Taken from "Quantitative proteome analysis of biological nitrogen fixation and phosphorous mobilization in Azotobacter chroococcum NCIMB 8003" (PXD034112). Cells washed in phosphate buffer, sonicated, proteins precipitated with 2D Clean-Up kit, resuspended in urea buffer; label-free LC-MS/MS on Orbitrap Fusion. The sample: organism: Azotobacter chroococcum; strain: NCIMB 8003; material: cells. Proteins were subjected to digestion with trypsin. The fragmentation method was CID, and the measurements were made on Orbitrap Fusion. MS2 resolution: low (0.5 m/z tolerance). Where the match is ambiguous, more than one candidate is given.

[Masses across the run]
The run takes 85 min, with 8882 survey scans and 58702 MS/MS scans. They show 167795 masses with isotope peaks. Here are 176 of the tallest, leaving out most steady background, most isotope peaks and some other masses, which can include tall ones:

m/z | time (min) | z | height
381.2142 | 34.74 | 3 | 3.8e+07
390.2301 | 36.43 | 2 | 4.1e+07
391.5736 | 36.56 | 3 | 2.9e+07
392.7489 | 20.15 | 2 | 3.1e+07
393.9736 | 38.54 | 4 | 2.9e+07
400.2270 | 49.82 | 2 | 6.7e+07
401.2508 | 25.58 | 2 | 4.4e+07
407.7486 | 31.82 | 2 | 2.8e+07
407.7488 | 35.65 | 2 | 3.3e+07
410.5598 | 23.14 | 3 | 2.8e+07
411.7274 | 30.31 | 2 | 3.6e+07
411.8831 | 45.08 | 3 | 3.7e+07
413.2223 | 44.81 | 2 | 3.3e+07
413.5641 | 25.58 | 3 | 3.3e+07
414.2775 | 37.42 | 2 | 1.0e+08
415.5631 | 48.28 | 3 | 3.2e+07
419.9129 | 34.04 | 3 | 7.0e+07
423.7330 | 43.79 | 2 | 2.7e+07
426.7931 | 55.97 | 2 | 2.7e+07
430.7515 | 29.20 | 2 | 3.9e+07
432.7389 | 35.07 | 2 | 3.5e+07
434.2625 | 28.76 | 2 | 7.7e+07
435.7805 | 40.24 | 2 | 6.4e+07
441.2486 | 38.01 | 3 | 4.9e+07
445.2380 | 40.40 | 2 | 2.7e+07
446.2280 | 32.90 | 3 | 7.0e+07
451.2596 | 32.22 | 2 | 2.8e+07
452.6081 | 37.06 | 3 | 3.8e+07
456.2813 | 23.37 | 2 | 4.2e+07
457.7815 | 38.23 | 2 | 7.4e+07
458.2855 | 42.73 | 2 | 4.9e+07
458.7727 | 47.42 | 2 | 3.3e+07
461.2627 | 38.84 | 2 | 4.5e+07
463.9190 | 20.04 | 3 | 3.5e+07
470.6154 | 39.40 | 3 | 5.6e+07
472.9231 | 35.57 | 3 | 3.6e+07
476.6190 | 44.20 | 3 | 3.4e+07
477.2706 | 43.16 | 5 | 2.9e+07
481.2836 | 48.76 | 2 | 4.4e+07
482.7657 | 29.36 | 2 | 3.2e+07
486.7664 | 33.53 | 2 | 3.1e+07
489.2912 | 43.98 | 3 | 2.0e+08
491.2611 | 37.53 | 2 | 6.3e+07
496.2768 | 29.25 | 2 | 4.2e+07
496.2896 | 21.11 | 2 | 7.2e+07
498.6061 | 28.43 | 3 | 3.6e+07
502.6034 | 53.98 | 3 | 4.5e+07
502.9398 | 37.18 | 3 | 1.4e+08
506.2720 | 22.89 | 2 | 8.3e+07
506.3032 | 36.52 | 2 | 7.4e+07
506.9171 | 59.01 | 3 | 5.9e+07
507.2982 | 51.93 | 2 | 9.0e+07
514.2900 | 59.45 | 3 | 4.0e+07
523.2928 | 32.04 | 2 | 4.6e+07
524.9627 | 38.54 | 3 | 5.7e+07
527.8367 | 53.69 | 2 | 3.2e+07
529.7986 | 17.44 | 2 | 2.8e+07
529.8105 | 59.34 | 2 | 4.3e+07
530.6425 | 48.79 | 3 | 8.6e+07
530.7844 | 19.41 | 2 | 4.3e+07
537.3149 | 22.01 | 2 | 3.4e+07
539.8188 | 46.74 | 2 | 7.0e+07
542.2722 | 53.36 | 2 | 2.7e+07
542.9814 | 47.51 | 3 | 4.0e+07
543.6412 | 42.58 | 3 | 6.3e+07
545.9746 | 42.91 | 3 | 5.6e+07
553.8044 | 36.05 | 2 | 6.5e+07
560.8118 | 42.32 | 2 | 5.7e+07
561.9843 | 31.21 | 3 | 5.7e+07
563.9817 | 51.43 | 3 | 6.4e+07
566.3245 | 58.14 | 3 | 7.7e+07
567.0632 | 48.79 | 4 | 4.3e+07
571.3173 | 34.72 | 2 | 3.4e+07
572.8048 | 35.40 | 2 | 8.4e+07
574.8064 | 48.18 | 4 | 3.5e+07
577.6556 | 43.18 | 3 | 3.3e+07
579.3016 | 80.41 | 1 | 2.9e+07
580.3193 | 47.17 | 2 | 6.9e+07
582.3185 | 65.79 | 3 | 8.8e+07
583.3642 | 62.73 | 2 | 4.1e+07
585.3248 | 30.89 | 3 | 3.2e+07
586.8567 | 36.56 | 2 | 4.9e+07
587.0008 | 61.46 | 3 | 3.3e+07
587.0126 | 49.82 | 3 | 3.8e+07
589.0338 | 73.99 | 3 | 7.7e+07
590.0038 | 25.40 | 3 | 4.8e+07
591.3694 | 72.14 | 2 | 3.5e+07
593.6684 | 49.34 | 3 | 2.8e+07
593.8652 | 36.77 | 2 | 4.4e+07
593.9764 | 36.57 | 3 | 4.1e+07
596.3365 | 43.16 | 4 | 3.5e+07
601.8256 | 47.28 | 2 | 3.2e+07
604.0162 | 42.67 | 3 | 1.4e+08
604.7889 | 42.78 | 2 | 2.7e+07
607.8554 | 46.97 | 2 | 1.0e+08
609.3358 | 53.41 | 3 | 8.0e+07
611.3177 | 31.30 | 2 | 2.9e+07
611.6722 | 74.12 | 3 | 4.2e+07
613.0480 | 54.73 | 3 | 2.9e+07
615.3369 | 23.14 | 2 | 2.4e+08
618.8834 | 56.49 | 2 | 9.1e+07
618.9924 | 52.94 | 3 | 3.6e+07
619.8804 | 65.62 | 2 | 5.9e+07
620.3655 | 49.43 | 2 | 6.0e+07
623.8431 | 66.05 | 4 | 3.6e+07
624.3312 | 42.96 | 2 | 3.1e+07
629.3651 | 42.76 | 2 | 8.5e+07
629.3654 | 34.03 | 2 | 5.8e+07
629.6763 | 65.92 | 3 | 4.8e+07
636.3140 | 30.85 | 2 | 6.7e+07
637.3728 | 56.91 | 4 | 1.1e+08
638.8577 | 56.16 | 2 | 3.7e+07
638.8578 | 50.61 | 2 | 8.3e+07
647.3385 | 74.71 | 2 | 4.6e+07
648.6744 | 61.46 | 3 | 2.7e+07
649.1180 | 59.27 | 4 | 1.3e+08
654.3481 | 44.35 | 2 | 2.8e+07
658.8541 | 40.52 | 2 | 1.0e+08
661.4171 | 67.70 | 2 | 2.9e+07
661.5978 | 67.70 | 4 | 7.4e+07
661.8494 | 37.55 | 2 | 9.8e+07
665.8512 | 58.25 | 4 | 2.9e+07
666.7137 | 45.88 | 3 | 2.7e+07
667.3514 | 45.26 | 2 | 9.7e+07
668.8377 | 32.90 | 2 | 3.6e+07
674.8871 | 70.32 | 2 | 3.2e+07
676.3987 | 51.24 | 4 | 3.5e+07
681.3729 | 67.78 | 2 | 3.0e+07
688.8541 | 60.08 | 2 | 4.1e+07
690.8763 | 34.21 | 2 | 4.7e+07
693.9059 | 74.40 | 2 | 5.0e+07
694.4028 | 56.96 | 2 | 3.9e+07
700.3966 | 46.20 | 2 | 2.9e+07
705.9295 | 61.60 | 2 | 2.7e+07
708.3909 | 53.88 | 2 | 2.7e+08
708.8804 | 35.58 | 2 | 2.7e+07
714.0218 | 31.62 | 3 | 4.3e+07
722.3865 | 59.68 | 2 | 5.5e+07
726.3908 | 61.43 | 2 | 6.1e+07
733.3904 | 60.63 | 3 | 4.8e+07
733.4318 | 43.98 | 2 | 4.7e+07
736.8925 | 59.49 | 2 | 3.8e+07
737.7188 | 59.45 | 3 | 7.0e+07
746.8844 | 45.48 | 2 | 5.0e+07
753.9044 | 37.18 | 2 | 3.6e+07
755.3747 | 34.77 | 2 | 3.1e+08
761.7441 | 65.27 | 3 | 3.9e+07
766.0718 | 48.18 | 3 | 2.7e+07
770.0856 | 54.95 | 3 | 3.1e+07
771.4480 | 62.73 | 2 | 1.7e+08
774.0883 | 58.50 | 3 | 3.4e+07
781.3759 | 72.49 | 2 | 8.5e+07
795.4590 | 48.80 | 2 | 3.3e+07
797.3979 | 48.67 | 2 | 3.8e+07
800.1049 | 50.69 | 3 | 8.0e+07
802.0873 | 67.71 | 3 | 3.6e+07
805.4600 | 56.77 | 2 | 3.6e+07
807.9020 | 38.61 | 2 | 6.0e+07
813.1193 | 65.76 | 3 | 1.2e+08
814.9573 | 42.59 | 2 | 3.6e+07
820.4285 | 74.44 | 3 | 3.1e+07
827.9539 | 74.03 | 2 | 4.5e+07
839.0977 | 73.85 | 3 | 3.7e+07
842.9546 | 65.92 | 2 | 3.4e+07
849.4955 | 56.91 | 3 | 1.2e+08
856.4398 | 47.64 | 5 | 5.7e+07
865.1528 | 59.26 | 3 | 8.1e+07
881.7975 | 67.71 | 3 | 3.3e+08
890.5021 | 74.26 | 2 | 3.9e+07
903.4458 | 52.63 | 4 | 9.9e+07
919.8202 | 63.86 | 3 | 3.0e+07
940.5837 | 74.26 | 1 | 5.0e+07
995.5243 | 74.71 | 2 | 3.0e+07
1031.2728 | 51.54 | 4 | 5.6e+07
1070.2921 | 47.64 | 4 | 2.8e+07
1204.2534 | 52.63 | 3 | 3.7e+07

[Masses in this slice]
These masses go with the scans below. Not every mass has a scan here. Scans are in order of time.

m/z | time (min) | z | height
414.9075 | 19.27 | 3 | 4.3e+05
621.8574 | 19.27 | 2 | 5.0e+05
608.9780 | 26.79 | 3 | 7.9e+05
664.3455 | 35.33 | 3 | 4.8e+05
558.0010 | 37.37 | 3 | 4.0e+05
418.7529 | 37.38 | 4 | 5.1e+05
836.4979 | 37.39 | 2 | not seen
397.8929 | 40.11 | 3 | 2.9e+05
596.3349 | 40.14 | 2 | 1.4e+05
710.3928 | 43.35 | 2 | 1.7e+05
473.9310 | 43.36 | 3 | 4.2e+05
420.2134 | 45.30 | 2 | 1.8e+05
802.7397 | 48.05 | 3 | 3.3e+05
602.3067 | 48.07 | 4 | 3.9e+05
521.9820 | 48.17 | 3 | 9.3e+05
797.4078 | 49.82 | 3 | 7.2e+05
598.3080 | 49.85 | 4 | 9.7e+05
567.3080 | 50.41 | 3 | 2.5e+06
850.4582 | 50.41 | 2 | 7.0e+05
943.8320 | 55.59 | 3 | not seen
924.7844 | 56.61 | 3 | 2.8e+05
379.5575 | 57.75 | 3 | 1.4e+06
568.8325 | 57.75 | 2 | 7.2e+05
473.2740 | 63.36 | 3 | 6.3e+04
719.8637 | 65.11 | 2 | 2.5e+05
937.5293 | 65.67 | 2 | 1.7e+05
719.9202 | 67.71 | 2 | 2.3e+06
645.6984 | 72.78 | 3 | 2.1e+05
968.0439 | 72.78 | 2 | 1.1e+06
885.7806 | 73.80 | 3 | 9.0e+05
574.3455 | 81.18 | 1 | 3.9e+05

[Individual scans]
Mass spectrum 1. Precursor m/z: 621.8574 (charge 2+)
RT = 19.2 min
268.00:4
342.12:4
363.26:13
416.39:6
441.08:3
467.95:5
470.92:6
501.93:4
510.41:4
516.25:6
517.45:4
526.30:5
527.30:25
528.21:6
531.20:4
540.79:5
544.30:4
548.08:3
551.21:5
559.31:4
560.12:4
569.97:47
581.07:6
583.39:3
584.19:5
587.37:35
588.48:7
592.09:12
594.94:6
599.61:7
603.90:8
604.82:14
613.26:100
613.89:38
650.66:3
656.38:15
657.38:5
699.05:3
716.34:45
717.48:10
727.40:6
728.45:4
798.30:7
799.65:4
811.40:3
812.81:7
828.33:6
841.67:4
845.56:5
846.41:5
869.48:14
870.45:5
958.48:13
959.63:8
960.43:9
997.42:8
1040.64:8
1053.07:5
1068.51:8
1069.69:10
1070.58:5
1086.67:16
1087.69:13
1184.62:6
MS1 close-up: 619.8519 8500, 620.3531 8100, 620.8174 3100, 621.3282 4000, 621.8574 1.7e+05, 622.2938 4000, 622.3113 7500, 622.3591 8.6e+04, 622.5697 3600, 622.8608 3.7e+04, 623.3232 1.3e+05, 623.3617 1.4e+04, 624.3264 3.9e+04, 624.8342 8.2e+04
Peak assignments: 516.25 is y5; 587.37 is y6; 716.34 is y7; 958.48 is y9; 1086.67 is y10; 527.30 is b4; 656.38 is b5; 727.40 is b6; 869.48 is b8; 997.42 is b9; 828.33 is y8-17; 510.41 is b4-17; 613.26 is parent-18(2+); 528.21 is b4 iso1; 588.48 is y6 iso1; 657.38 is b5 iso1; 717.48 is y7 iso1; 870.45 is b8 iso1; 959.63 is y9 iso1; 1087.69 is y10 iso1
Suggested sequence: RKLEEAAAQAR - very high

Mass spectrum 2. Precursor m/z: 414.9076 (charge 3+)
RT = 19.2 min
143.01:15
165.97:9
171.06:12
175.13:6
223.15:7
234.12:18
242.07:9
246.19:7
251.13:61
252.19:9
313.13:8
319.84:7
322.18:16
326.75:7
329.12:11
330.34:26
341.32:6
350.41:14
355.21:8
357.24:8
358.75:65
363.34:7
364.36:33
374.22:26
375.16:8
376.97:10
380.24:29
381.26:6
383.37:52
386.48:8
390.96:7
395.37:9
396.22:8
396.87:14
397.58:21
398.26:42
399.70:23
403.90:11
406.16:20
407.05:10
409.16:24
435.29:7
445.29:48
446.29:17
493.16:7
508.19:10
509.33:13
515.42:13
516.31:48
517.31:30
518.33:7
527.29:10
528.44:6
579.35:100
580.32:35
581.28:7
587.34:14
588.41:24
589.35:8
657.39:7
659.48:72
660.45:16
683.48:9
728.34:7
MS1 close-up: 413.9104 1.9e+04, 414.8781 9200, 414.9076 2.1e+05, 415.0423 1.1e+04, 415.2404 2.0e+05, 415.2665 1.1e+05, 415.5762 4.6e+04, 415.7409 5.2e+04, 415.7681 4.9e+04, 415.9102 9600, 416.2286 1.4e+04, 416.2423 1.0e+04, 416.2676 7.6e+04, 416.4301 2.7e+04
Same neutral mass as scan 1, at another charge and at about the same time. Recurring here: that scan's b4, y5 and y6.
Peak assignments: 175.13 is y1; 246.19 is y2; 374.22 is y3; 445.29 is y4; 223.15 is y4(2+); 516.31 is y5; 587.34 is y6; 358.75 is y7(2+); 398.26 is b3; 527.29 is b4; 364.36 is b6(2+); 399.70 is b7(2+); 435.29 is b8(2+); 380.24 is b3-18; 509.33 is b4-18; 319.84 is b5-18(2+); 409.16 is parent-18(3+); 375.16 is y3 iso1; 446.29 is y4 iso1
Suggested sequence: RKLEEAAAQAR - very high

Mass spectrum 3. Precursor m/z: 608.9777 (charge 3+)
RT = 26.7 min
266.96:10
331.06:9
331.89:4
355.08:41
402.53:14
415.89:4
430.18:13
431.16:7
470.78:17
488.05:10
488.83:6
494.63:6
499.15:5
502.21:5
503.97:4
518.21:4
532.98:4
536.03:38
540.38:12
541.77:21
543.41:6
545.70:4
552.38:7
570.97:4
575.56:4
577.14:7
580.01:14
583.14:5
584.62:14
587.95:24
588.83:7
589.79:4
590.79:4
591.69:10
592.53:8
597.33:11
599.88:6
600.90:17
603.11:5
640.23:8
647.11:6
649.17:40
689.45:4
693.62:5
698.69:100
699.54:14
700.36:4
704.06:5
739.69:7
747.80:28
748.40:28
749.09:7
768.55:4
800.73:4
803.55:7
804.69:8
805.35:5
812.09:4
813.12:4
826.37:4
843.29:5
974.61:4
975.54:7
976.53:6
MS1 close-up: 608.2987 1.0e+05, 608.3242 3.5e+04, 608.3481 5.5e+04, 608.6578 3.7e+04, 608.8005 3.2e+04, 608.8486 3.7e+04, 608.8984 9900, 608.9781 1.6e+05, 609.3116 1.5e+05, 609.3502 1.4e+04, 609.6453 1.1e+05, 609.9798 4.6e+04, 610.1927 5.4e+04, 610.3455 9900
Peak assignments: none
Suggested sequence: none found

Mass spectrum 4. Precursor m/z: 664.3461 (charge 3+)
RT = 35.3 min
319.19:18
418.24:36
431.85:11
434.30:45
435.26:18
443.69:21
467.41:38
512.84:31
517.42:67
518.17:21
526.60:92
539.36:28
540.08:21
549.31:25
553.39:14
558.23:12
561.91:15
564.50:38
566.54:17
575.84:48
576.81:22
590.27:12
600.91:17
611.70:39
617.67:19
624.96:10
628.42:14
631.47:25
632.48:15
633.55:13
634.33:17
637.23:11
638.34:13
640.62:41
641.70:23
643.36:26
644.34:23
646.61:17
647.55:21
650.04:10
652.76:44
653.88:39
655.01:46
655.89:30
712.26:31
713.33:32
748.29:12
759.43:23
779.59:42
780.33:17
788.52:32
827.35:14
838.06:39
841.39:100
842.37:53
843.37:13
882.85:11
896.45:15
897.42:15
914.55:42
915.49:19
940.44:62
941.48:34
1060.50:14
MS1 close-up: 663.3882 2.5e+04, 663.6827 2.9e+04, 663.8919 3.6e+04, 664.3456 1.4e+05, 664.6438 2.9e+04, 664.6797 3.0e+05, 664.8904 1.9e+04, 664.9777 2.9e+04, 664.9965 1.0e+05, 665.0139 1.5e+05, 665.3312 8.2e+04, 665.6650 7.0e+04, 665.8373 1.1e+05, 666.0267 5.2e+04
Peak assignments: 434.30 is y4; 549.31 is y5; 712.26 is y6; 841.39 is y7; 940.44 is y8; 539.36 is y9(2+); 914.55 is b9; 526.60 is b10(2+); 575.84 is b11(2+); 640.62 is b12(2+); 779.59 is b14(2+); 1060.50 is y9-17; 631.47 is b12-18(2+); 435.26 is y4 iso1; 842.37 is y7 iso1; 915.49 is b9 iso1; 941.48 is y8 iso1
Suggested sequence: ARGITINTSHVEYDSATR - very high

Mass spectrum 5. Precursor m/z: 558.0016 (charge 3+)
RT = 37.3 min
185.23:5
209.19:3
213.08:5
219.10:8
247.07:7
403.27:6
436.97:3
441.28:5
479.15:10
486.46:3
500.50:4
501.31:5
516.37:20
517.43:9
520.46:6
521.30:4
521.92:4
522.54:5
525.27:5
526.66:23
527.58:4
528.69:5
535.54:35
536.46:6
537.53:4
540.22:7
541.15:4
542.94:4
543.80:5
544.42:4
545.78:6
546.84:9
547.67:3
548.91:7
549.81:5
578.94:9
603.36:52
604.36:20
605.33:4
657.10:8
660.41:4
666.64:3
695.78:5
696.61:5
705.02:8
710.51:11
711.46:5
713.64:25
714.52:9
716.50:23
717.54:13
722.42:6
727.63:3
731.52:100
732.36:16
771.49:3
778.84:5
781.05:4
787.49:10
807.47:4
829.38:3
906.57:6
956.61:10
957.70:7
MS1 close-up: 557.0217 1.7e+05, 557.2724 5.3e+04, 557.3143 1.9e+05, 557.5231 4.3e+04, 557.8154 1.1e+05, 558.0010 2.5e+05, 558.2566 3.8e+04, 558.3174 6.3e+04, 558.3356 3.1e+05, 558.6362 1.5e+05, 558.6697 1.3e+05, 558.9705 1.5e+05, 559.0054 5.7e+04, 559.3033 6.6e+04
Peak assignments: 403.27 is y3; 603.36 is y5; 716.50 is y6; 657.10 is y12(2+); 713.64 is y13(2+); 771.49 is b7; 956.61 is b9; 479.15 is b9(2+); 535.54 is b10(2+); 219.10 is a2; 516.37 is y4 or b4; 578.94 is y11(2+) or b11(2+); 604.36 is y5 iso1; 717.54 is y6 iso1; 957.70 is b9 iso1
Suggested sequence: VFLRPGTGKISINNR - very high

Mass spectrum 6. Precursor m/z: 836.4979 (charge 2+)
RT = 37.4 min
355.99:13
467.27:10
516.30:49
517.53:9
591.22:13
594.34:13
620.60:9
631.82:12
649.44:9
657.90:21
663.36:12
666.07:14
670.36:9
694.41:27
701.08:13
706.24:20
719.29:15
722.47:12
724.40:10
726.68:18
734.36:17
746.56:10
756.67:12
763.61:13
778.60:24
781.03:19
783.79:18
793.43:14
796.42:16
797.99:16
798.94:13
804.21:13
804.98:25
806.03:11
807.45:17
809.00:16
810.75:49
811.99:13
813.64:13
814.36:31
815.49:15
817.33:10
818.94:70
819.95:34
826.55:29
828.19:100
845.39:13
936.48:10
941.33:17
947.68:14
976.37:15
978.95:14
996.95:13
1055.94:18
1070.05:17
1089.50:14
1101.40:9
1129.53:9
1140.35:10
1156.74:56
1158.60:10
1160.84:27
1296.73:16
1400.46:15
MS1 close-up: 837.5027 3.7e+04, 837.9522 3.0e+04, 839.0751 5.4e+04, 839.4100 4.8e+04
Peak assignments: 670.36 is b6; 826.55 is y7-18; 516.30 is y4 or b4; 1156.74 is y11 or b11
Suggested sequence: VFLRPGTGKISINNR - high

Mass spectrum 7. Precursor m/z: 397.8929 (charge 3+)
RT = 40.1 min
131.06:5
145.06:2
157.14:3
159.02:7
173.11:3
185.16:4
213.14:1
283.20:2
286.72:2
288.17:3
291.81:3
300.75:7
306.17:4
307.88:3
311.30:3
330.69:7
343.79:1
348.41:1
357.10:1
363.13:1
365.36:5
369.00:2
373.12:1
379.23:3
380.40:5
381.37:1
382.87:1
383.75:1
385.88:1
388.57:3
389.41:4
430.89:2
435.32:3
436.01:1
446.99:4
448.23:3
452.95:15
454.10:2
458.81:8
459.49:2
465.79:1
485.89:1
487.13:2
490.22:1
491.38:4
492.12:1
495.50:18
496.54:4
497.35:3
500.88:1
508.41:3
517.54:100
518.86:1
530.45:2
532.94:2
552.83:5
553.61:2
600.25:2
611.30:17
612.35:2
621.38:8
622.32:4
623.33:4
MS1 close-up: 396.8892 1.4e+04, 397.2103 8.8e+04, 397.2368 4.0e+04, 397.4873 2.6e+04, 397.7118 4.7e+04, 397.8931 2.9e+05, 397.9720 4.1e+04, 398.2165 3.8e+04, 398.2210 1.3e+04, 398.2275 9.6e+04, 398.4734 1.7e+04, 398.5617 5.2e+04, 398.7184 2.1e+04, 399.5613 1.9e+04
Peak assignments: 435.32 is y3; 517.54 is y8(2+); 552.83 is y9(2+); 159.02 is b2; 131.06 is a2; 452.95 is y7(2+) or b8(2+)
Suggested sequence: SAEIREAFLR - very high

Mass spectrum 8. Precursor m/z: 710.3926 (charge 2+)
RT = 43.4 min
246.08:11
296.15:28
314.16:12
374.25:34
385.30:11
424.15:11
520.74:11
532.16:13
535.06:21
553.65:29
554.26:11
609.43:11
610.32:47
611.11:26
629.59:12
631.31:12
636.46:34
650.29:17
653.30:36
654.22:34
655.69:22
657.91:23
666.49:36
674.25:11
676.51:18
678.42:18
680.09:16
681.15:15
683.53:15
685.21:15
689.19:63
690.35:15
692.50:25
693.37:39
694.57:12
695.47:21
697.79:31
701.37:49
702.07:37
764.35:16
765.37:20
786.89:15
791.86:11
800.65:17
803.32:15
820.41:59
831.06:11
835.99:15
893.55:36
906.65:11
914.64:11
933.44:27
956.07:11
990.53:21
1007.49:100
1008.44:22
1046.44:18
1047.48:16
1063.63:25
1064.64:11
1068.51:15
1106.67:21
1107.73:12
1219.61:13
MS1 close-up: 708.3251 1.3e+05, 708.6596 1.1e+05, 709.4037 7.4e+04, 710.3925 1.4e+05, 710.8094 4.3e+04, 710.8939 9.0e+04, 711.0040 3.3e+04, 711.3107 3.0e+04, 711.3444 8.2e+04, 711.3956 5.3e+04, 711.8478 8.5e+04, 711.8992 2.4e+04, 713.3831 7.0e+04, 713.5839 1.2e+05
Peak assignments: 374.25 is y3; 636.46 is y5; 764.35 is y6; 893.55 is y7; 1007.49 is y8; 1106.67 is y9; 1219.61 is y10; 610.32 is y10(2+); 314.16 is b3; 990.53 is y8-17; 914.64 is b8-17; 385.30 is a4; 701.37 is parent-18(2+); 1008.44 is y8 iso1; 1107.73 is y9 iso1
Suggested sequence: LSLVNEQFDKAR - very high

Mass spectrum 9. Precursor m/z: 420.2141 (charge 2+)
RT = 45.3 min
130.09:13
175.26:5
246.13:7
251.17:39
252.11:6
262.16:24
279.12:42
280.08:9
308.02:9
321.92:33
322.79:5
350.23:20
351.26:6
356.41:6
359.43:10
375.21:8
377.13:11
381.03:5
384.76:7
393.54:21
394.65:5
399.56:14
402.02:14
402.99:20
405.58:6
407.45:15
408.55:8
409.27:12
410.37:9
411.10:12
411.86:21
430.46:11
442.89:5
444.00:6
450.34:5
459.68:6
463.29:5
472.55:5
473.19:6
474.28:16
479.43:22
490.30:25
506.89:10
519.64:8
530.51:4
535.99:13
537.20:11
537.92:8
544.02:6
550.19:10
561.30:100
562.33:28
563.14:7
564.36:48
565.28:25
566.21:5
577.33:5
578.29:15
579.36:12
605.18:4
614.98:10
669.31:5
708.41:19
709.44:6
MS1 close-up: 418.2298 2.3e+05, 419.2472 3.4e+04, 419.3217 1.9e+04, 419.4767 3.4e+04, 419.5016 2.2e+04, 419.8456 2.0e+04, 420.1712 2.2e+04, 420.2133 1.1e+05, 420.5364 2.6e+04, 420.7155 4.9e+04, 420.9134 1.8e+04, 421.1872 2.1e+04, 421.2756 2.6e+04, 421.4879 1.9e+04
Peak assignments: 175.26 is y1; 262.16 is y2; 377.13 is y3; 490.30 is y4; 561.30 is y5; 708.41 is y6; 279.12 is b2; 350.23 is b3; 463.29 is b4; 578.29 is b5; 473.19 is y4-17; 251.17 is a2; 411.10 is parent-18(2+); 351.26 is b3 iso1; 562.33 is y5 iso1; 709.44 is y6 iso1
Suggested sequence: MFALDSR - high

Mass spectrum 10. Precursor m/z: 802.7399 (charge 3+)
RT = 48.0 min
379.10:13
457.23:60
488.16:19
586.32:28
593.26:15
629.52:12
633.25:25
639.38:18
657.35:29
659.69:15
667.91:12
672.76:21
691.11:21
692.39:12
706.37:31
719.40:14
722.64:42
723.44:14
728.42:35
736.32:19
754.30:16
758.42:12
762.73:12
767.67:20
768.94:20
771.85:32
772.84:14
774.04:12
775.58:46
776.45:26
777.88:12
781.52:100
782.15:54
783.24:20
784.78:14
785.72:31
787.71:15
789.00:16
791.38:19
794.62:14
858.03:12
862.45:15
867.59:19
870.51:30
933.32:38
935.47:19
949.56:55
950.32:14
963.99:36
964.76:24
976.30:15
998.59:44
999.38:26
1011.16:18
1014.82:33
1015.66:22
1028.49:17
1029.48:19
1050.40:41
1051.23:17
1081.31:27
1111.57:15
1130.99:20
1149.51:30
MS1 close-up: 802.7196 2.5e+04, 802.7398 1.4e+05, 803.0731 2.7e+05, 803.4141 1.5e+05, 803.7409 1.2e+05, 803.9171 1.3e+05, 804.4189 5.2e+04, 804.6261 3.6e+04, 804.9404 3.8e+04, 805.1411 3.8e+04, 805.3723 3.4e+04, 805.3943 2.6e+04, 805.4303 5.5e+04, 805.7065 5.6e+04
Peak assignments: 593.26 is y5; 692.39 is y6; 862.45 is y8; 789.00 is y14(2+); 935.47 is y16(2+); 963.99 is y17(2+); 1014.82 is y18(2+); 1050.40 is y19(2+); 379.10 is b3; 722.64 is b12(2+); 1081.31 is b19(2+); 998.59 is b18-18(2+); 858.03 is b15(2+) or y15-18(2+)
Suggested sequence: M(ox)C(cam)ATGHRPIC(cam)QDTGIVTVFVK - very high

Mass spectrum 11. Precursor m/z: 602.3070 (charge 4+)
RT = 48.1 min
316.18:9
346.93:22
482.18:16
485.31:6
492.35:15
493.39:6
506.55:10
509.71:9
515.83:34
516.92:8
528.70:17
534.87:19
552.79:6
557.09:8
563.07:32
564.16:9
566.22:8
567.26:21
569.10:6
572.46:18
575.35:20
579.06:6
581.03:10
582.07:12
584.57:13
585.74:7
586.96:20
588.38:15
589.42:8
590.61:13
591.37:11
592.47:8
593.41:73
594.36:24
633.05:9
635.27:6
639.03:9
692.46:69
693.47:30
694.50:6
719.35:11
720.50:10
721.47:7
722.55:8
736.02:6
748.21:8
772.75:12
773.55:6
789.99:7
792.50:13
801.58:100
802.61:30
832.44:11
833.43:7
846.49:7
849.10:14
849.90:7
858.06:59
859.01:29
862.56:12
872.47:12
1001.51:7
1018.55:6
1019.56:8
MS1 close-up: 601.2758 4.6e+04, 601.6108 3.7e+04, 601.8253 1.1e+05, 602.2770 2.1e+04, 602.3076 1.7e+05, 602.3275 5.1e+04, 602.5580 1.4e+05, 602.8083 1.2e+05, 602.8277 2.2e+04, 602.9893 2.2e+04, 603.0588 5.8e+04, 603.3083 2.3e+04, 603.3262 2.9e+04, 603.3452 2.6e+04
Same neutral mass as scan 10, at another charge and at about the same time. Shared peaks include scan 10's b12(2+), y5, y6 and y8.
Peak assignments: 492.35 is y4; 593.41 is y5; 692.46 is y6; 346.93 is y6(2+); 862.56 is y8; 722.55 is b12(2+); 772.75 is b13(2+); 515.83 is b13(3+); 801.58 is b14(2+); 534.87 is b14(3+); 858.06 is b15(2+); 575.35 is y5-18; 792.50 is b14-18(2+); 849.10 is b15-18(2+); 482.18 is b12(3+) or y9(2+); 493.39 is y4 iso1; 594.36 is y5 iso1; 693.47 is y6 iso1
Suggested sequence: M(ox)C(cam)ATGHRPIC(cam)QDTGIVTVFVK - high

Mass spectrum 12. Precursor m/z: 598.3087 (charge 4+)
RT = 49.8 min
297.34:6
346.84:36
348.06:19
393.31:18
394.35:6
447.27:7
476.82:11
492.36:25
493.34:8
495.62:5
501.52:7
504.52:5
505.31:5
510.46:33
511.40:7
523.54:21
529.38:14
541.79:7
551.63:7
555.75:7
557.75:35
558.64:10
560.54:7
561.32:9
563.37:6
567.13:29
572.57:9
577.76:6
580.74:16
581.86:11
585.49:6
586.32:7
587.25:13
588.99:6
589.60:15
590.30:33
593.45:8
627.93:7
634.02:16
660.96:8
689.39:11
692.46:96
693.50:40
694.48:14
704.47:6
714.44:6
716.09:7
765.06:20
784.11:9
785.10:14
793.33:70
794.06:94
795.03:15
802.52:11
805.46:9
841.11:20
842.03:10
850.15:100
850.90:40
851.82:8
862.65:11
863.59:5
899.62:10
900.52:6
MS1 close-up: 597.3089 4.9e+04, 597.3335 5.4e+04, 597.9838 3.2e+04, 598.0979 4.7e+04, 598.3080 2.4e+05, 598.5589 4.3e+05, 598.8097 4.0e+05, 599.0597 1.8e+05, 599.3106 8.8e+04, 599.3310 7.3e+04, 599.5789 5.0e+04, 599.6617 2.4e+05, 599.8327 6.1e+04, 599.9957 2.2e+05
Compared with scan 10, this peptide measures about 15.99 Da lighter. Shared peaks include that scan's y5, y6 and y8. Shifted by that mass, divided by the ion's charge: scan 10's b12(2+) to 714.44.
Peak assignments: 393.31 is y3; 492.36 is y4; 593.45 is y5; 297.34 is y5(2+); 692.46 is y6; 346.84 is y6(2+); 805.46 is y7; 862.65 is y8; 714.44 is b12(2+); 476.82 is b12(3+); 765.06 is b13(2+); 510.46 is b13(3+); 793.33 is b14(2+); 850.15 is b15(2+); 567.13 is b15(3+); 899.62 is b16(2+); 841.11 is b15-18(2+); 394.35 is y3 iso1; 493.34 is y4 iso1; 693.50 is y6 iso1; 863.59 is y8 iso1
Suggested sequence: MC(cam)ATGHRPIC(cam)QDTGIVTVFVK - high

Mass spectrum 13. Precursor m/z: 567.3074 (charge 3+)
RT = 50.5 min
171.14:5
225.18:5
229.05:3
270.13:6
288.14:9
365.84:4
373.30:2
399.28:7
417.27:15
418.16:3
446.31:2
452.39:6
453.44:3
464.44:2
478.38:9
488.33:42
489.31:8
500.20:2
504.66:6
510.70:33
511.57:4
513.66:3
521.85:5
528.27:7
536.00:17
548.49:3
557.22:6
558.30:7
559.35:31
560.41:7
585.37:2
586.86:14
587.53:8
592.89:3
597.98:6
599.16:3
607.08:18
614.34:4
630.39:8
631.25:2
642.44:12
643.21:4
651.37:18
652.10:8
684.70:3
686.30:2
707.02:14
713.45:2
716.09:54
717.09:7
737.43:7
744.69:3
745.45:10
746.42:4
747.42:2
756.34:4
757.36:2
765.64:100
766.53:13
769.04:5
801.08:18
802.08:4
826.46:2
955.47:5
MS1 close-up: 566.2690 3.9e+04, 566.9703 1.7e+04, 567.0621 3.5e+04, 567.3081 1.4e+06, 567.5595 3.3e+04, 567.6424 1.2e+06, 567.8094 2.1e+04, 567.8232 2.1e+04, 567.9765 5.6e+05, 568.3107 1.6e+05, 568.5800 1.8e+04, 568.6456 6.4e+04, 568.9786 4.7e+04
Peak assignments: 288.14 is y2; 417.27 is y3; 488.33 is y4; 559.35 is y5; 630.39 is y6; 745.45 is y7; 558.30 is y10(2+); 586.86 is y11(2+); 651.37 is y12(2+); 716.09 is y13(2+); 765.64 is y14(2+); 510.70 is y14(3+); 801.08 is y15(2+); 171.14 is b2; 528.27 is b5; 585.37 is b6; 713.45 is b7; 826.46 is b8; 955.47 is b9; 478.38 is b9(2+); 536.00 is b10(2+); 607.08 is b12(2+); 642.44 is b13(2+) or y12-18(2+); 707.02 is b14(2+) or y13-18(2+); 418.16 is y3 iso1; 489.31 is y4 iso1; 560.41 is y5 iso1; 631.25 is y6 iso1; 746.42 is y7 iso1
Suggested sequence: VAVEEGKLEDAAAELR - very high

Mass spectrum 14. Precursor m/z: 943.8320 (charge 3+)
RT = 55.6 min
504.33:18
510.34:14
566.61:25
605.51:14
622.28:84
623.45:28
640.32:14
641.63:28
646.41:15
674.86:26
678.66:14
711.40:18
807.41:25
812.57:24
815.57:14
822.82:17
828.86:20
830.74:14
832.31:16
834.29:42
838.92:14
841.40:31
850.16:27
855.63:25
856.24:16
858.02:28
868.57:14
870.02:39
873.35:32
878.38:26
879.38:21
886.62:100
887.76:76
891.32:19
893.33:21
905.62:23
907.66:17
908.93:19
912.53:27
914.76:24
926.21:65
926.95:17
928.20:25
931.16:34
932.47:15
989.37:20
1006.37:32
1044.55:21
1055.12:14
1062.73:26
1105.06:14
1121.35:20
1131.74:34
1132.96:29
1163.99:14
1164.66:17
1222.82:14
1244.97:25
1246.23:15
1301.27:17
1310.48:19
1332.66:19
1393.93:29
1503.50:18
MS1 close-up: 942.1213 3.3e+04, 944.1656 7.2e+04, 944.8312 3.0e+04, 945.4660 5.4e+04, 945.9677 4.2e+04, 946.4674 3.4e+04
Peak assignments: 622.28 is y6; 905.62 is y9; 1131.74 is y11; 566.61 is y11(2+); 926.21 is y18(2+); 1062.73 is y21(2+); 1163.99 is y23(2+); 1244.97 is y24(2+); 830.74 is y24(3+); 873.35 is y25(3+); 504.33 is b4; 1164.66 is b11; 850.16 is b16(2+); 1105.06 is b21(2+); 623.45 is y6 iso1
Suggested sequence: LVKYSDNGTSVSSVNFPEVALPSHPGK - high

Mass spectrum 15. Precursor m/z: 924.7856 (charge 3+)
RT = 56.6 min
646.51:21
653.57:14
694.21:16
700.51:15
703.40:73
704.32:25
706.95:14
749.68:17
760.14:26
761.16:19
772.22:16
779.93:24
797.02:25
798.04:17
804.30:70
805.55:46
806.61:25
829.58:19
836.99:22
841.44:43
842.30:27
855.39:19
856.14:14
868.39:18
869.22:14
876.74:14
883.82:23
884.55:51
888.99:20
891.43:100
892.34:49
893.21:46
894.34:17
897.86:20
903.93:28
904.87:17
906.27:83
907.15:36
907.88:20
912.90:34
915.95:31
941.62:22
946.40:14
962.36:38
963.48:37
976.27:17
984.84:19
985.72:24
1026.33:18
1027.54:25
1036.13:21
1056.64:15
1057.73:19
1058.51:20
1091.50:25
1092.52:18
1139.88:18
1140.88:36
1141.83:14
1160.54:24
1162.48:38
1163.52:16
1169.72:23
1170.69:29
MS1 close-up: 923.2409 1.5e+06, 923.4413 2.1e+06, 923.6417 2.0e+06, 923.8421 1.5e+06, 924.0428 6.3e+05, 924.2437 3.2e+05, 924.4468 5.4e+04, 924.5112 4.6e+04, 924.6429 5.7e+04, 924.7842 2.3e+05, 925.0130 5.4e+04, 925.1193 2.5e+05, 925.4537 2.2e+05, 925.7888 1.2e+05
Peak assignments: 646.51 is y5; 703.40 is y6; 804.30 is y7; 891.43 is y8; 962.36 is y9; 1091.50 is y10; 1162.48 is y11; 749.68 is b13(2+); 841.44 is b15(2+); 906.27 is b16(2+); 941.62 is b17(2+); 704.32 is y6 iso1; 892.34 is y8 iso1; 1092.52 is y10 iso1; 1163.52 is y11 iso1
Suggested sequence: QDQRAAELEAQEQLAEASTGNDLER - high

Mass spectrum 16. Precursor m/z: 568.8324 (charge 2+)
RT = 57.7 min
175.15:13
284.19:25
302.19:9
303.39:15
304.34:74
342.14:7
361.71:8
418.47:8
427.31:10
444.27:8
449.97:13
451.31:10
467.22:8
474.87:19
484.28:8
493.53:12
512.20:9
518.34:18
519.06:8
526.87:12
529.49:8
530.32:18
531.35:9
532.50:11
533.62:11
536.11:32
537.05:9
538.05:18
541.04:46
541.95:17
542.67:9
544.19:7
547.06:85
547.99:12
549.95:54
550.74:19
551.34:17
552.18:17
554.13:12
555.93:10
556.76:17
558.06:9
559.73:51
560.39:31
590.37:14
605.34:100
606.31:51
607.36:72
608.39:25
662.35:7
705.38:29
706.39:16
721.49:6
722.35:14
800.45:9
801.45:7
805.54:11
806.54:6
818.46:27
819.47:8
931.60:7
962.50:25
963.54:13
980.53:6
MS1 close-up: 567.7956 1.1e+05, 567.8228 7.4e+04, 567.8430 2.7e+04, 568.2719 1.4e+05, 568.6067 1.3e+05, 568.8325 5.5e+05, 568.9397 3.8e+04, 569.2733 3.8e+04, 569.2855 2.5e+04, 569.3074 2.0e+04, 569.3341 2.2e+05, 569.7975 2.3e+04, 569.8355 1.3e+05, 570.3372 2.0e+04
Peak assignments: 175.15 is y1; 444.27 is y3; 607.36 is y4; 304.34 is y4(2+); 722.35 is y5; 361.71 is y5(2+); 418.47 is y6(2+); 474.87 is y7(2+); 518.34 is y8(2+); 302.19 is b3; 530.32 is b5; 962.50 is b8; 427.31 is y3-17; 590.37 is y4-17; 705.38 is y5-17; 818.46 is y6-17; 931.60 is y7-17; 284.19 is b3-18; 512.20 is b5-18; 559.73 is parent-18(2+); 608.39 is y4 iso1; 706.39 is y5-17 iso1; 819.47 is y6-17 iso1; 963.54 is b8 iso1
Suggested sequence: TSLLDYIRR - very high

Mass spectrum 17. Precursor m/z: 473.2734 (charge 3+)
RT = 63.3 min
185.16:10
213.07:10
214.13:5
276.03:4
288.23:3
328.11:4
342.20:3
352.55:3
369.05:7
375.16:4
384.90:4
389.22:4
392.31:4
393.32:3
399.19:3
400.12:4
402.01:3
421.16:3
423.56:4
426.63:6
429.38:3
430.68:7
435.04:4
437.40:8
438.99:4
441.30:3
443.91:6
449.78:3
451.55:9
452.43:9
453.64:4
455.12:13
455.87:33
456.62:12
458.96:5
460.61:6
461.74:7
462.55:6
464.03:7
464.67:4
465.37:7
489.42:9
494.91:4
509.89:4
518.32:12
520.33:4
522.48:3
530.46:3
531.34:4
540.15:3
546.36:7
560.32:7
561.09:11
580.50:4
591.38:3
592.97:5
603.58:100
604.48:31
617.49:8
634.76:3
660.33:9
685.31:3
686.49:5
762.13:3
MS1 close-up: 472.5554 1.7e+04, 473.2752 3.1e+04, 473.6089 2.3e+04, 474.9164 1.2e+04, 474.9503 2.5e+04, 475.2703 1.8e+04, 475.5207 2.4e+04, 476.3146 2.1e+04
Peak assignments: none
Suggested sequence: unassigned

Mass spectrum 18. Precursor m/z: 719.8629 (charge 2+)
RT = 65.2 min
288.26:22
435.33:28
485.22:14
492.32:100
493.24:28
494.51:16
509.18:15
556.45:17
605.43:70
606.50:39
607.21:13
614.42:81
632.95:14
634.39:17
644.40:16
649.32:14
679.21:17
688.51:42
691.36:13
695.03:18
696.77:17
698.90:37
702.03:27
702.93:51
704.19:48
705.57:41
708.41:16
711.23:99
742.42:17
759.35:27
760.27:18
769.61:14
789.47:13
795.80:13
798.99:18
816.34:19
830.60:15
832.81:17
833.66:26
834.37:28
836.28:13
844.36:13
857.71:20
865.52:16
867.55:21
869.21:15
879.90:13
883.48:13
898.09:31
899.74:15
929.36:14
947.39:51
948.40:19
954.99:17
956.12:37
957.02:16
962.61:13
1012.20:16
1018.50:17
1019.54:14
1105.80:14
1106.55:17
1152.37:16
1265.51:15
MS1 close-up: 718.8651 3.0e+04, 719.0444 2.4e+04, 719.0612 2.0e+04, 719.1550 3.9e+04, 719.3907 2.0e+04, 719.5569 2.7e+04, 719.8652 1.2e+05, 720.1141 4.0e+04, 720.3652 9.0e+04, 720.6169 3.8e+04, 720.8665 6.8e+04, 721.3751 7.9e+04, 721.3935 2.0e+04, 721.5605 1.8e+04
Peak assignments: 288.26 is y2; 435.33 is y3; 492.32 is y4; 605.43 is y5; 1018.50 is y9; 607.21 is b6; 834.37 is b8; 947.39 is b9; 816.34 is b8-18; 929.36 is b9-18; 711.23 is parent-18(2+); 493.24 is y4 iso1; 948.40 is b9 iso1; 1019.54 is y9 iso1
Suggested sequence: M(ox)ADSGEQVLGFLR - very high

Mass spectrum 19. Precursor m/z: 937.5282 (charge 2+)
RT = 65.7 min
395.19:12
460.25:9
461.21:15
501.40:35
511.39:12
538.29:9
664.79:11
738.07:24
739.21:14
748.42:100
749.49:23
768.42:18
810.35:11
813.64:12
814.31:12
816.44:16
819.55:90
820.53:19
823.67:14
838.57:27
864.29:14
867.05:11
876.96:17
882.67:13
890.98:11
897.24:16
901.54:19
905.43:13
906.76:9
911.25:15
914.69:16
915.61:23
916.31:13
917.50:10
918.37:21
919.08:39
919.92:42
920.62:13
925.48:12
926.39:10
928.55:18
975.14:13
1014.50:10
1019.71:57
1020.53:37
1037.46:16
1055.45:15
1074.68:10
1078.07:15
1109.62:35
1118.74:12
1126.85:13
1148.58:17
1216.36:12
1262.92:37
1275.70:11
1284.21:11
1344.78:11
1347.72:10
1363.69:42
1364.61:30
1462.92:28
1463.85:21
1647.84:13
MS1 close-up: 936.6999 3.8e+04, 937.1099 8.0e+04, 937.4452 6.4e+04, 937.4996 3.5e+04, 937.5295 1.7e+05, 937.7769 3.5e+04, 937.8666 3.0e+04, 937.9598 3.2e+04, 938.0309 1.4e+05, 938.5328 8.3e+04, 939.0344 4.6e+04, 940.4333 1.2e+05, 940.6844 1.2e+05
Peak assignments: 538.29 is y4; 748.42 is y6; 819.55 is y7; 918.37 is y8; 1019.71 is y9; 1148.58 is y10; 1262.92 is y11; 1363.69 is y12; 1462.92 is y13; 511.39 is b5; 1055.45 is b10; 1126.85 is b11; 901.54 is y8-17; 501.40 is y9-18(2+); 395.19 is b4-17; 838.57 is b8-17; 1037.46 is b10-18; 1109.62 is b11-17; 928.55 is parent-18(2+); 749.49 is y6 iso1; 820.53 is y7 iso1; 1020.53 is y9 iso1; 1364.61 is y12 iso1; 1463.85 is y13 iso1
Suggested sequence: QVAIVTNETVAPLYLDK - very high

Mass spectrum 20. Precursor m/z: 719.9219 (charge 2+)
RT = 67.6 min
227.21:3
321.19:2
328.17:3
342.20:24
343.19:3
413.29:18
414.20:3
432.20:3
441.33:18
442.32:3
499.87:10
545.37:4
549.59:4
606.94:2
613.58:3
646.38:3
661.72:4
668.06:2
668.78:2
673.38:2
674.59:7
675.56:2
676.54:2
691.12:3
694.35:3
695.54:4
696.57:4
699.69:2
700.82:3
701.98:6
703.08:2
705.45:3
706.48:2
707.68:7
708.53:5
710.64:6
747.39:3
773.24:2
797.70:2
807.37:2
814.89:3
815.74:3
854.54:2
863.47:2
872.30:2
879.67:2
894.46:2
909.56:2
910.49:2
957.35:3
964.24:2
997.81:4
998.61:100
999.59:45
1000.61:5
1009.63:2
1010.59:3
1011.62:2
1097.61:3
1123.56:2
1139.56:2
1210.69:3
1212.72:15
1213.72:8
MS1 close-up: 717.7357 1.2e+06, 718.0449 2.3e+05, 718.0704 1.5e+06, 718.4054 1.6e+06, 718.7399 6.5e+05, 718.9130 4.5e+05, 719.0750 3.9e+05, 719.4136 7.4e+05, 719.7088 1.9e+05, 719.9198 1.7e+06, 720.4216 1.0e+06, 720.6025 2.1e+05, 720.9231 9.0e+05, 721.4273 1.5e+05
Peak assignments: 545.37 is y5; 998.61 is y9; 499.87 is y9(2+); 1097.61 is y10; 1212.72 is y11; 227.21 is b2; 342.20 is b3; 441.33 is b4; 1009.63 is b9; 747.39 is b7-18; 413.29 is a4 or y4-17; 442.32 is b4 iso1; 999.59 is y9 iso1; 1213.72 is y11 iso1
Suggested sequence: LIDVPQVEDIVAK - very high

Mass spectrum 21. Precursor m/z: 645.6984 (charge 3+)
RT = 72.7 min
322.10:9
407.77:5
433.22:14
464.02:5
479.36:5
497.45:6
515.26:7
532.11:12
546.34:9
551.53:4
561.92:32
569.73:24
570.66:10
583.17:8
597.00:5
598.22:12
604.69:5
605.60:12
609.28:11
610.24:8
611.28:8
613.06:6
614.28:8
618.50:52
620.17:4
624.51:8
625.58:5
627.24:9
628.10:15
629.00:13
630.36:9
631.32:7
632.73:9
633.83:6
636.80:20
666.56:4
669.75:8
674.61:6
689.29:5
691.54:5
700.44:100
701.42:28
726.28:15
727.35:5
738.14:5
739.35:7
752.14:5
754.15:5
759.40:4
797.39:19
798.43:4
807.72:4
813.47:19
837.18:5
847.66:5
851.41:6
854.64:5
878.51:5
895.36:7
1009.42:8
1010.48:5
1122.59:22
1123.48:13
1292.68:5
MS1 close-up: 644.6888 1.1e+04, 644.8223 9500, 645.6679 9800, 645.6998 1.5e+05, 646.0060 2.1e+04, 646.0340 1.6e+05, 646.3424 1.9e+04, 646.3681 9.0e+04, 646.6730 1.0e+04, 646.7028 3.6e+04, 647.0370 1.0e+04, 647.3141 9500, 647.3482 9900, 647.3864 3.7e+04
Peak assignments: 433.22 is y4; 546.34 is y5; 322.10 is y6(2+); 700.44 is y7; 813.47 is y8; 569.73 is y11(2+); 605.60 is y12(2+); 847.66 is y17(2+); 598.22 is b7; 726.28 is b8; 797.39 is b9; 1009.42 is b11; 1122.59 is b12; 561.92 is b12(2+); 618.50 is b13(2+); 1292.68 is b14; 752.14 is b16(2+); 609.28 is b13-18(2+); 701.42 is y7 iso1; 727.35 is b8 iso1; 798.43 is b9 iso1; 1010.48 is b11 iso1; 1123.48 is b12 iso1
Suggested sequence: AVADAGIQAPDLLGPLSQAK - very high

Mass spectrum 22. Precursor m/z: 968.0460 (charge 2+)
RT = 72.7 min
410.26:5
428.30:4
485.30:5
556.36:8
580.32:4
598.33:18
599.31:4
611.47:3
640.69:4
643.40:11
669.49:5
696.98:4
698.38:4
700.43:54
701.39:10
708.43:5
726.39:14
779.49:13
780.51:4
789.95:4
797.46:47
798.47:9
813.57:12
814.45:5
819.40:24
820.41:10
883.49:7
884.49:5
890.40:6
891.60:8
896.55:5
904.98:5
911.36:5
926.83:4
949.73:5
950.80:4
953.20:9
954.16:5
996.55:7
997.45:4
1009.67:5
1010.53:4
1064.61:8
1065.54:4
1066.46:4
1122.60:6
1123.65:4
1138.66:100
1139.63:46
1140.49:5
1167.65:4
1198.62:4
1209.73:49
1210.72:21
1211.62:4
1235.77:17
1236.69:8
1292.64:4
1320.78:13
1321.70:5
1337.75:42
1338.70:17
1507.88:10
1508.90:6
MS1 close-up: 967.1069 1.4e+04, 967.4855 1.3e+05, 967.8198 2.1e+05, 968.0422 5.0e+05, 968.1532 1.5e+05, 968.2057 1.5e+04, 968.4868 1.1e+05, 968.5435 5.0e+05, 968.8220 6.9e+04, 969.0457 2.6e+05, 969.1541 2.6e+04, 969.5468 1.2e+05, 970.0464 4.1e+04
Same neutral mass as scan 21, in a different charge state and at about the same time. Recurring here: scan 21's b7, b8, b9, b12, b14, y7 and y8.
Peak assignments: 643.40 is y6; 700.43 is y7; 813.57 is y8; 1138.66 is y11; 1209.73 is y12; 1337.75 is y13; 669.49 is y13(2+); 1507.88 is y15; 789.95 is y16(2+); 428.30 is b5; 485.30 is b6; 598.33 is b7; 726.39 is b8; 797.46 is b9; 1122.60 is b12; 1235.77 is b13; 1292.64 is b14; 1320.78 is y13-17; 410.26 is b5-18; 580.32 is b7-18; 708.43 is b8-18; 779.49 is b9-18; 698.38 is a8; 599.31 is b7 iso1; 701.39 is y7 iso1; 798.47 is b9 iso1; 814.45 is y8 iso1; 1123.65 is b12 iso1; 1139.63 is y11 iso1; 1210.72 is y12 iso1; 1236.69 is b13 iso1; 1321.70 is y13-17 iso1; 1338.70 is y13 iso1; 1508.90 is y15 iso1
Suggested sequence: AVADAGIQAPDLLGPLSQAK - very high

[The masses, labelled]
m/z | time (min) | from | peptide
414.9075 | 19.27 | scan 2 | RKLEEAAAQAR
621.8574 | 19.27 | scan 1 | RKLEEAAAQAR
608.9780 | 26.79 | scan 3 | unassigned
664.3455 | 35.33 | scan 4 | ARGITINTSHVEYDSATR
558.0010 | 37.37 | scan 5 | VFLRPGTGKISINNR
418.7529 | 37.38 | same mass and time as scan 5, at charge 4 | VFLRPGTGKISINNR
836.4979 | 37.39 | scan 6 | VFLRPGTGKISINNR
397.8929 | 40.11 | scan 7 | SAEIREAFLR
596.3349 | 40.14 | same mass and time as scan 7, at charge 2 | SAEIREAFLR
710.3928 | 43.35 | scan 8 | LSLVNEQFDKAR
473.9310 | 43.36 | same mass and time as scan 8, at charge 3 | LSLVNEQFDKAR
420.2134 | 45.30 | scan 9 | MFALDSR
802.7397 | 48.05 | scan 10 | M(ox)C(cam)ATGHRPIC(cam)QDTGIVTVFVK
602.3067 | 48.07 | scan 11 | M(ox)C(cam)ATGHRPIC(cam)QDTGIVTVFVK
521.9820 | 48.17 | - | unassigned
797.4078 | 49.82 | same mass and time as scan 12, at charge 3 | MC(cam)ATGHRPIC(cam)QDTGIVTVFVK
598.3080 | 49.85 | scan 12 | MC(cam)ATGHRPIC(cam)QDTGIVTVFVK
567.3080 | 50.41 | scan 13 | VAVEEGKLEDAAAELR
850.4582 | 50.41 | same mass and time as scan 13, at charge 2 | VAVEEGKLEDAAAELR
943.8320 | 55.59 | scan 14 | LVKYSDNGTSVSSVNFPEVALPSHPGK
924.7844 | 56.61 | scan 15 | QDQRAAELEAQEQLAEASTGNDLER
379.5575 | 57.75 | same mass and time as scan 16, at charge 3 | TSLLDYIRR
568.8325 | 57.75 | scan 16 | TSLLDYIRR
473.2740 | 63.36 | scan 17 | unassigned
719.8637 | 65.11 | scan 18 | M(ox)ADSGEQVLGFLR
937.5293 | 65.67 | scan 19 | QVAIVTNETVAPLYLDK
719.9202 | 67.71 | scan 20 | LIDVPQVEDIVAK
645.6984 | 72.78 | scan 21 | AVADAGIQAPDLLGPLSQAK
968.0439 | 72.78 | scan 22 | AVADAGIQAPDLLGPLSQAK
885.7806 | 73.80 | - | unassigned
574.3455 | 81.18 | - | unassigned